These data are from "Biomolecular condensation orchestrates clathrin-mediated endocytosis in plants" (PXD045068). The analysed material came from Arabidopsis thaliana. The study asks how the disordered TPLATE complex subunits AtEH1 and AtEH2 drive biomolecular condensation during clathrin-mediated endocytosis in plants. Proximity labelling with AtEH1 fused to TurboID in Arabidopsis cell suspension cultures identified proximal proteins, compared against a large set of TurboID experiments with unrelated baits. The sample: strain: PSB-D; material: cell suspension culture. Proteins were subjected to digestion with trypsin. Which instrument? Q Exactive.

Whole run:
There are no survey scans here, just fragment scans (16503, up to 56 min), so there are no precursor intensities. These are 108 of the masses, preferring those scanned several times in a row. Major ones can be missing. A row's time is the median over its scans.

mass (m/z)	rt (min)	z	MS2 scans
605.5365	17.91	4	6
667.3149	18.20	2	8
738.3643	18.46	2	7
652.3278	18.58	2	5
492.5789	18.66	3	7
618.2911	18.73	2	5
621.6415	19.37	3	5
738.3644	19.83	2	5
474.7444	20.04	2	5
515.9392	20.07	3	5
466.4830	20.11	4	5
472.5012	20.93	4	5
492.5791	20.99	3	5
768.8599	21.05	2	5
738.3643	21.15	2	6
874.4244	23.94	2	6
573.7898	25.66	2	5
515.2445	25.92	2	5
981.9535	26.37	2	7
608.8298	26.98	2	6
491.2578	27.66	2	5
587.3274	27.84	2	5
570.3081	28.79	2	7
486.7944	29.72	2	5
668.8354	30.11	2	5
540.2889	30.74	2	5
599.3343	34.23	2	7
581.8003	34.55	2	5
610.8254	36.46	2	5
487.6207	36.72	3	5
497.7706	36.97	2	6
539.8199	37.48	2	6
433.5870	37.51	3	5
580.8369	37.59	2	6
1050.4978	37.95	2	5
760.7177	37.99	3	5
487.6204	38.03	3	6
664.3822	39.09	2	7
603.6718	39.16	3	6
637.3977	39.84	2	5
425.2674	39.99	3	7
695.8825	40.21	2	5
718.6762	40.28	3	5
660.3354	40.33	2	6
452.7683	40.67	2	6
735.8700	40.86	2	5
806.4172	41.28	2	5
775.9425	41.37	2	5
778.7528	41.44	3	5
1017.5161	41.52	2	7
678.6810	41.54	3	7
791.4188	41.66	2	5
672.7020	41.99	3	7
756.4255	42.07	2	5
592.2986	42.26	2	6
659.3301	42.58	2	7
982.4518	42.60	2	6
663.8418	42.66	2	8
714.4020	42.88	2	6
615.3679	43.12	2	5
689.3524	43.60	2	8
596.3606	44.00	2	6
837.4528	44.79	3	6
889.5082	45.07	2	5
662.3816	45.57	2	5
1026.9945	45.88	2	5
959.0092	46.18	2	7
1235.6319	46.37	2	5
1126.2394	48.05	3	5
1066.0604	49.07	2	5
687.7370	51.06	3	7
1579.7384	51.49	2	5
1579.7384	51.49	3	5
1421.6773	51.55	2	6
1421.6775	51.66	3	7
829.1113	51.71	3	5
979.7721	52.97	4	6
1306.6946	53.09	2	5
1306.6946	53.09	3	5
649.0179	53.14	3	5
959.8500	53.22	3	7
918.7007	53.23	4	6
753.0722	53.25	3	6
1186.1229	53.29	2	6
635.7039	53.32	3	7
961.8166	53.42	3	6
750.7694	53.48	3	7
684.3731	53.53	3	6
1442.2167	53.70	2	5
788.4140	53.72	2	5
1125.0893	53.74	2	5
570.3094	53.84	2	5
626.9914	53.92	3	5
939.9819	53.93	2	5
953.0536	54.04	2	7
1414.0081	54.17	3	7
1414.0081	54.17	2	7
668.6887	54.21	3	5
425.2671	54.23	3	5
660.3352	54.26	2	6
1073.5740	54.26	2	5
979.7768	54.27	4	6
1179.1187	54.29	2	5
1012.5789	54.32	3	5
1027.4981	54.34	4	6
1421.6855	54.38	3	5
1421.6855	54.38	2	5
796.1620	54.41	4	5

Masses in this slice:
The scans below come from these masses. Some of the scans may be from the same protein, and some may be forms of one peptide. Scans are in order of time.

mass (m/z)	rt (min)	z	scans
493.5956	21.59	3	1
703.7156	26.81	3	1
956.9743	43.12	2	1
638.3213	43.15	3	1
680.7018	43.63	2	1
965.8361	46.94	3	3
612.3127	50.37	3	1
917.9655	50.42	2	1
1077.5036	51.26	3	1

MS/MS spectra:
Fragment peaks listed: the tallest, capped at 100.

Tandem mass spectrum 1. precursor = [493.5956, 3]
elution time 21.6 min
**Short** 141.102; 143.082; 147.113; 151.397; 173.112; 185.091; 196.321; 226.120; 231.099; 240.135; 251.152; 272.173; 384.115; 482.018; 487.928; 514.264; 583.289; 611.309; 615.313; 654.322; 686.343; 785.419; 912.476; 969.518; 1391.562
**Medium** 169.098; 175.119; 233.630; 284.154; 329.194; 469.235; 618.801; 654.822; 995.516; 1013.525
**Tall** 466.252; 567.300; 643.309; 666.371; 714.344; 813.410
Matches:
* RVEEEAVVTHGPR [confident, 99%]
Annotation: 175.119: y(1); 233.630: y(4)^2; 272.173: y(2); 284.154: y(5)^2; 329.194: y(3); 466.252: y(4); 514.264: b(4); 567.300: y(5); 615.313: a(5); 643.309: b(5); 666.371: y(6); 714.344: b(6); 785.419: a(7); 813.410: b(7); 912.476: b(8); 995.516: b(9)-H2O; 1013.525: b(9)

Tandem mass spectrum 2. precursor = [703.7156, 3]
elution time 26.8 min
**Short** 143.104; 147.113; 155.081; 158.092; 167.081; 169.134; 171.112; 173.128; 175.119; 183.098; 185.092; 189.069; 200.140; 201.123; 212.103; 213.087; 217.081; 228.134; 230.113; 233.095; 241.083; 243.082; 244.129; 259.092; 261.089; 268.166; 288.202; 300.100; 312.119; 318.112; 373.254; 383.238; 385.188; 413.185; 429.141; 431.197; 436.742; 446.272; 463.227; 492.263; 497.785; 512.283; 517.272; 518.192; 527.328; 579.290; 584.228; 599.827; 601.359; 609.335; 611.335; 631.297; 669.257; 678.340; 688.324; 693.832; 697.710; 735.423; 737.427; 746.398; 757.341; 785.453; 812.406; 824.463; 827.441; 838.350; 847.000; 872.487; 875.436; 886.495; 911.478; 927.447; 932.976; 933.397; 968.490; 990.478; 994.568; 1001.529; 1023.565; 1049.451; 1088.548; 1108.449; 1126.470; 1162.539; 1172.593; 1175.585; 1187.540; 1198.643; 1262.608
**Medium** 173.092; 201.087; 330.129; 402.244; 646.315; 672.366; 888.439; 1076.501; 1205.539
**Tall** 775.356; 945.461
Matches:
* EATDKPVAVGFGISKPEHVK [confident, 98%]
Annotation: 147.113: y(1); 173.092: a(2); 201.087: b(2); 383.238: y(3); 497.785: y(9)^2; 512.283: y(4); 599.827: y(11)^2; 609.335: y(5); 678.340: b(14)-NH3^2; 697.710: prec-H2O^3; 737.427: y(6); 812.406: b(8); 824.463: y(7); 847.000: y(16)^2; 911.478: b(9); 968.490: b(10); 994.568: y(9); 1172.593: b(12); 1198.643: y(11)

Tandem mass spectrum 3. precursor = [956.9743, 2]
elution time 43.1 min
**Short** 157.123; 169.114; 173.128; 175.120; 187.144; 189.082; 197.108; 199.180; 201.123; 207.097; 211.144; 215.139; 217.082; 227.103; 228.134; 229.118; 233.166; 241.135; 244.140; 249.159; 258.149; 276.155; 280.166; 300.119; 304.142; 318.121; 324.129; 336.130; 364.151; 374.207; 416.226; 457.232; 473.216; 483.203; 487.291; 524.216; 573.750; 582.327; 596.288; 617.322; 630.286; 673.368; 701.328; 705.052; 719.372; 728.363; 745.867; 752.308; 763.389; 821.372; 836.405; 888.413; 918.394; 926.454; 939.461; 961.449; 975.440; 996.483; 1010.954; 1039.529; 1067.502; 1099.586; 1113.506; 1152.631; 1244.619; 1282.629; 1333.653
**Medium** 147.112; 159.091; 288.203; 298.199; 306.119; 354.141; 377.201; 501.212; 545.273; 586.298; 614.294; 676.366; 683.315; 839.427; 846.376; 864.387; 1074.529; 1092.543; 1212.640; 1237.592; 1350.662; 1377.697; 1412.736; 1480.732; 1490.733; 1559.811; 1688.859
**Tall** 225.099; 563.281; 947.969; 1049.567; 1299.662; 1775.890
Matches:
* HSEFISYPIYLWTEK [confident, 99%]
Annotation: 147.112: y(1); 159.091: imm. W; 173.128: internal IS-CO; 201.123: internal IS; 211.144: internal PI; 217.082: internal SE; 225.099: b(2); 258.149: y(2)-H2O; 276.155: y(2); 336.130: b(3)-H2O; 354.141: b(3); 364.151: internal SEF; 374.207: internal YPI; 377.201: y(3); 473.216: a(4); 483.203: b(4)-H2O; 487.291: internal PIYL; 501.212: b(4); 545.273: y(4)-H2O; 563.281: y(4); 586.298: a(5); 596.288: b(5)-H2O; 614.294: b(5); 673.368: internal PIYLW; 676.366: y(5); 683.315: b(6)-H2O; 701.328: b(6); 836.405: y(13)-NH3^2; 839.427: y(6); 846.376: b(7)-H2O; 864.387: b(7); 947.969: prec-H2O^2; 961.449: b(8); 1049.567: y(8); 1074.529: b(9); 1212.640: y(9); 1237.592: b(10); 1282.629: y(10)-NH3; 1299.662: y(10); 1350.662: b(11); 1412.736: y(11); 1559.811: y(12); 1688.859: y(13); 1775.890: y(14)

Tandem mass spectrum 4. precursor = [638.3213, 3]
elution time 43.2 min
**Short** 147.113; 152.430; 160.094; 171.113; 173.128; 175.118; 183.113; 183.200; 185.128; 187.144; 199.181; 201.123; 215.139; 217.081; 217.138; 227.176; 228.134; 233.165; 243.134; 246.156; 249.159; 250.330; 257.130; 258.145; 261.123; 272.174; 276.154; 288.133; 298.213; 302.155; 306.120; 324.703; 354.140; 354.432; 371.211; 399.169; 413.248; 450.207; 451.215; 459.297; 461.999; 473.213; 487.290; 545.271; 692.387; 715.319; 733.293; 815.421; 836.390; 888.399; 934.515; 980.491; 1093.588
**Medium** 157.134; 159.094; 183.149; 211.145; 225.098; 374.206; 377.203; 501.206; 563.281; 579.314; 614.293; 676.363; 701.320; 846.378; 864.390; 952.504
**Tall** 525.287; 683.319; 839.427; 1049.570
Same neutral mass as scan 3, in a different charge state and at about the same time. Recurring here: scan 3's b(7), y(1), y(2), y(3), y(4), y(5), y(6) and y(8).
Matches:
* HSEFISYPIYLWTEK [confident, 99%]
Annotation: 147.113: y(1); 159.094: imm. W; 173.128: internal IS-CO; 183.113: internal IS-H2O; 183.149: internal PI-CO; 201.123: internal IS; 211.145: internal PI; 217.081: internal SE; 225.098: b(2); 258.145: y(2)-H2O; 261.123: internal YP; 276.154: y(2); 288.133: internal WT; 354.140: b(3); 374.206: internal YPI; 377.203: y(3); 473.213: a(4); 487.290: internal PIYL; 501.206: b(4); 525.287: y(8)^2; 545.271: y(4)-H2O; 563.281: y(4); 614.293: b(5); 676.363: y(5); 683.319: b(6)-H2O; 701.320: b(6); 836.390: a(7); 839.427: y(6); 846.378: b(7)-H2O; 864.390: b(7); 934.515: y(7)-H2O; 952.504: y(7); 1049.570: y(8)

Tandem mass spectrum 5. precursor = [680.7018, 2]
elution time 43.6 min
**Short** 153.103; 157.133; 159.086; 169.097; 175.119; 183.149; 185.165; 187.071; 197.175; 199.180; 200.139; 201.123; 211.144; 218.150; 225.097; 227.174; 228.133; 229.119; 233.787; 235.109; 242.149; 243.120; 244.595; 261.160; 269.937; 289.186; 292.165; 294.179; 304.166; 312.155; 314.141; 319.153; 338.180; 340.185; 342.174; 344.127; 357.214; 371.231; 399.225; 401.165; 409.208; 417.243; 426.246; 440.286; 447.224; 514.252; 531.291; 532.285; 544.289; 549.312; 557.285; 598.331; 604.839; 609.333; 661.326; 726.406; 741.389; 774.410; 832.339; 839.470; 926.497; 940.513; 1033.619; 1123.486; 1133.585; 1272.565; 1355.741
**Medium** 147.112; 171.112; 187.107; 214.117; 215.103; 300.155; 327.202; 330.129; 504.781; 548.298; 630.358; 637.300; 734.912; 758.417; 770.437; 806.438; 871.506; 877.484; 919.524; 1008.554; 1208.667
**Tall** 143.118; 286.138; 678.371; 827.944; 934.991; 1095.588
Matches: unidentified
Some peaks fit a peptide that may have been co-isolated: GLDVDALFISHIQVNQAAK, charge 3, m/z 680.37; its peaks: 147.112: y(1); 171.112: b(2); 218.150: y(2); 286.138: b(3); 289.186: y(3); 417.243: y(4); 531.291: y(5); 630.358: y(6); 758.417: y(7); 871.506: y(8); 1008.554: y(9); 1095.588: y(10); 1208.667: y(11); 1355.741: y(12)

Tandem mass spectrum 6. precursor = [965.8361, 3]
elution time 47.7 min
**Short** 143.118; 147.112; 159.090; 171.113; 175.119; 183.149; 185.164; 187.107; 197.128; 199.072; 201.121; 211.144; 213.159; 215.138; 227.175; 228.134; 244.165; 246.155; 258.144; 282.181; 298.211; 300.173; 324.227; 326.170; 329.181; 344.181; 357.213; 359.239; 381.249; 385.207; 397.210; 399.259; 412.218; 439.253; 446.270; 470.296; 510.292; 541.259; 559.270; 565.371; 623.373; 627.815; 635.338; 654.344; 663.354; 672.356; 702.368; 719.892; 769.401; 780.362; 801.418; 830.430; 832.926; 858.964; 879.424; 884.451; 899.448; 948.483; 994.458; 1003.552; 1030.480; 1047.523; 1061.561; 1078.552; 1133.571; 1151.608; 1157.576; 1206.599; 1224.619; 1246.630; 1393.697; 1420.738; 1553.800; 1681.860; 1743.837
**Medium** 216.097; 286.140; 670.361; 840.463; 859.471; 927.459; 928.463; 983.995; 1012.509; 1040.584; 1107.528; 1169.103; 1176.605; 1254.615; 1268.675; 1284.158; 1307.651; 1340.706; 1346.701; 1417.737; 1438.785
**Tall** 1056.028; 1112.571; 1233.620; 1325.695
Matches:
* SQLTELISGLGDQDLGPMSLGLSHSLAR [confident, 99%]
Annotation: 143.118: internal GL-CO; 171.113: internal GL; 175.119: y(1); 197.128: internal LT-H2O; 199.072: b(2)-NH3; 201.121: internal IS; 215.138: internal LT; 216.097: b(2); 227.175: internal LI; 228.134: internal GLG; 246.155: y(2); 258.144: internal ISG; 286.140: internal LGD; 326.170: internal LTE-H2O; 329.181: b(3); 344.181: internal LTE; 359.239: y(3); 412.218: b(4)-H2O; 446.270: y(4); 541.259: b(5)-H2O; 559.270: b(5); 654.344: b(6)-H2O; 663.354: y(13)^2; 670.361: y(6); 672.356: b(6); 719.892: y(14)^2; 832.926: y(16)-NH3^2; 840.463: y(8); 927.459: y(18)^2; 983.995: y(19)^2; 1012.509: y(20)^2; 1040.584: y(10); 1047.523: y(21)-NH3^2; 1056.028: y(21)^2; 1112.571: y(22)^2; 1169.103: y(23)^2; 1224.619: y(24)-H2O^2; 1233.620: y(24)^2; 1268.675: y(12); 1284.158: y(25)^2; 1325.695: y(13); 1340.706: y(26)^2; 1438.785: y(14); 1553.800: y(15); 1681.860: y(16)

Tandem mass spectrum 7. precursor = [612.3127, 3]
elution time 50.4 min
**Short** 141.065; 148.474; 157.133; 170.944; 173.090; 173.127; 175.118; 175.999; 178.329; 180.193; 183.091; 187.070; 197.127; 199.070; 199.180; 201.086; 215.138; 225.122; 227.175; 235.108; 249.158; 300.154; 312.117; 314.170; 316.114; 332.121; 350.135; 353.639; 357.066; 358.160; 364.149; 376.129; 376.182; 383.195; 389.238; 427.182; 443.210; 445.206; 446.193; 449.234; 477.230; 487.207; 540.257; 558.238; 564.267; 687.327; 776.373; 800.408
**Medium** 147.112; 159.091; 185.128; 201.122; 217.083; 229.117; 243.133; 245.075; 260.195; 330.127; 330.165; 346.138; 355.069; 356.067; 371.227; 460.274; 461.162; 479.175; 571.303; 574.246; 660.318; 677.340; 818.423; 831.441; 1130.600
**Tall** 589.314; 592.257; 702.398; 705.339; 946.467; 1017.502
Matches:
* LDFSEILADEIEAELK [confident, 99%]
Annotation: 147.112: y(1); 157.133: internal LA-CO; 173.090: internal EA-CO; 185.128: internal LA; 187.070: internal AD; 199.180: internal IL-CO; 201.086: internal EA; 201.122: a(2); 215.138: internal EI-CO; 225.122: internal EI-H2O; 227.175: internal IL; 229.117: b(2); 235.108: internal FS; 243.133: internal EI; 245.075: internal DE; 260.195: y(2); 300.154: internal LAD; 312.117: internal EAE-H2O; 314.170: internal IEA; 316.114: internal ADE; 330.127: internal EAE; 330.165: internal SEI; 332.121: internal DFS-H2O; 346.138: internal FSE-H2O; 350.135: internal DFS; 358.160: internal DEI; 364.149: internal FSE; 371.227: y(3)-H2O; 376.182: b(3); 389.238: y(3); 443.210: internal EIEA; 445.206: b(4)-H2O; 460.274: y(4); 477.230: internal FSEI; 479.175: internal DFSE; 564.267: a(5); 571.303: y(5)-H2O; 574.246: b(5)-H2O; 589.314: y(5); 592.257: b(5); 687.327: b(6)-H2O; 702.398: y(6); 705.339: b(6); 800.408: b(7)-H2O; 818.423: b(7); 831.441: y(7); 946.467: y(8); 1017.502: y(9)

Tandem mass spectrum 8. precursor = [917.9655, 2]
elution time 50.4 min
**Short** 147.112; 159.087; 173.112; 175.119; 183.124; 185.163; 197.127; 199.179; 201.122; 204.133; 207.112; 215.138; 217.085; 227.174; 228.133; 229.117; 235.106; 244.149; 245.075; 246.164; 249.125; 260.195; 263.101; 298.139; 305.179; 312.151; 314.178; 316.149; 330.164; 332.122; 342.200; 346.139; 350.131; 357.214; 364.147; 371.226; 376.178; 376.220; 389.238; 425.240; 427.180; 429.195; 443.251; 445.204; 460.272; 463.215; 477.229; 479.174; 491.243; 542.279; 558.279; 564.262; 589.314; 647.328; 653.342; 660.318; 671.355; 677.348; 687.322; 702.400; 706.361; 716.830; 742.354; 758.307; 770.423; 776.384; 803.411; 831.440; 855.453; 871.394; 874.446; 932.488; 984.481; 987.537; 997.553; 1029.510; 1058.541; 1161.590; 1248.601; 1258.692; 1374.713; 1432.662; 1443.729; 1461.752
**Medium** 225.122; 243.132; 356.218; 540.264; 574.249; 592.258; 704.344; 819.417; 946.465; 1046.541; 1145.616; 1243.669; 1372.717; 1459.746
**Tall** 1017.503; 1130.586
The same neutral mass as scan 7, at another charge and at about the same time. Shared peaks include scan 7's y(2), y(3), y(4), y(5), y(6), y(7), y(8) and y(9).
Matches:
* LDFSEILADEIEAELK [confident, 99%]
Annotation: 147.112: y(1); 199.179: internal IL-CO; 201.122: a(2); 207.112: internal FS-CO; 215.138: internal EI-CO; 225.122: internal EI-H2O; 227.174: internal IL; 229.117: b(2); 235.106: internal FS; 243.132: internal EI; 245.075: internal DE; 260.195: y(2); 263.101: internal DF; 312.151: internal SEI-H2O; 330.164: internal SEI; 332.122: internal DFS-H2O; 346.139: internal FSE-H2O; 350.131: internal DFS; 356.218: internal EIL; 364.147: internal FSE; 371.226: y(3)-H2O; 389.238: y(3); 429.195: internal LADE; 443.251: y(4)-NH3; 445.204: b(4)-H2O; 460.272: y(4); 463.215: b(4); 477.229: internal FSEI; 479.174: internal DFSE; 564.262: a(5); 574.249: b(5)-H2O; 589.314: y(5); 592.258: b(5); 687.322: b(6)-H2O; 702.400: y(6); 831.440: y(7); 946.465: y(8); 1017.503: y(9); 1130.586: y(10); 1243.669: y(11); 1372.717: y(12); 1459.746: y(13)

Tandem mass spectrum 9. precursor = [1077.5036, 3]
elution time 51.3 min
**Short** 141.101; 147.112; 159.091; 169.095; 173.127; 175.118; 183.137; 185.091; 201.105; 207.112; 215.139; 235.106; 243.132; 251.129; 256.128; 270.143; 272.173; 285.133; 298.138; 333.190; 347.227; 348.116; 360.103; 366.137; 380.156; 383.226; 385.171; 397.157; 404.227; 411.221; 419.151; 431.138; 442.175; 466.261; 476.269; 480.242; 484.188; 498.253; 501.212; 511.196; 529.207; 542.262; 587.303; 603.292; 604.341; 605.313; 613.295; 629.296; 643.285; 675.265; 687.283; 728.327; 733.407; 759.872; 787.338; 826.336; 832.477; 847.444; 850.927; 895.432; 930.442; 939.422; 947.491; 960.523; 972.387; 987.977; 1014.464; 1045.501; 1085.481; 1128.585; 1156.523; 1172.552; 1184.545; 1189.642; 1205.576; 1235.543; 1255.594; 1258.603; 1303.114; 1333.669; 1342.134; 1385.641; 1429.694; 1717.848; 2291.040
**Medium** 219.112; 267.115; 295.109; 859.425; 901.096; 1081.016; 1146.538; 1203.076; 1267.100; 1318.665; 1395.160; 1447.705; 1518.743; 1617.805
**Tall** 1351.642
Matches:
* YMFSPAELMADEDLVAELEEDVKEESLK [confident, 99%]
Annotation: 141.101: internal PA-CO; 147.112: y(1); 169.095: internal PA; 185.091: internal SP; 207.112: internal FS-CO; 215.139: internal EL-CO; 235.106: internal FS; 243.132: internal EL; 256.128: internal SPA; 267.115: a(2); 295.109: b(2); 298.138: internal PAE; 347.227: y(3); 360.103: internal DED; 385.171: internal SPAE; 411.221: internal PAEL; 431.138: internal ADED; 442.175: b(3); 476.269: y(4); 501.212: a(4); 511.196: b(4)-H2O; 529.207: b(4); 542.262: internal PAELM; 587.303: y(5)-H2O; 603.292: y(10)^2; 605.313: y(5); 613.295: internal PAELMA; 733.407: y(6); 759.872: y(13)^2; 826.336: b(7); 832.477: y(7); 930.442: y(25)^3; 939.422: b(8); 947.491: y(8); 987.977: y(17)^2; 1045.501: y(18)^2; 1081.016: y(19)^2; 1146.538: y(20)^2; 1203.076: y(21)^2; 1205.576: y(10); 1258.603: y(22)-H2O^2; 1303.114: y(23)^2; 1318.665: y(11); 1351.642: y(24)^2; 1395.160: y(25)^2; 1429.694: y(12)-H2O; 1447.705: y(12); 1518.743: y(13); 1617.805: y(14)

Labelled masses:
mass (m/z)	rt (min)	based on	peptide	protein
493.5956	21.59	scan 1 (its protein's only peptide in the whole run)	RVEEEAVVTHGPR	DNA ligase (A0A5S9T8D3) (rests on one peptide)
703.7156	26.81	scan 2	EATDKPVAVGFGISKPEHVK	TSA1
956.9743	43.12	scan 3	HSEFISYPIYLWTEK	HSP90-1
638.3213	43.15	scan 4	HSEFISYPIYLWTEK	HSP90-1
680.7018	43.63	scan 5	unknown	-
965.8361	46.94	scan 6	SQLTELISGLGDQDLGPMSLGLSHSLAR	NOP5-1
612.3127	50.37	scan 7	LDFSEILADEIEAELK	NOP5-1
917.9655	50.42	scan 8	LDFSEILADEIEAELK	NOP5-1
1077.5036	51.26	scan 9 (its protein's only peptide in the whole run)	YMFSPAELMADEDLVAELEEDVKEESLK	hypothetical protein (A0A7G2FEZ6) (rests on one peptide)

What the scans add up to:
- Scans 6, 7 and 8: 2 peptides of Probable nucleolar protein 5-1 (NOP5-1, O04658). These scans cover residues 119-146 and 218-233 of its 533 residues.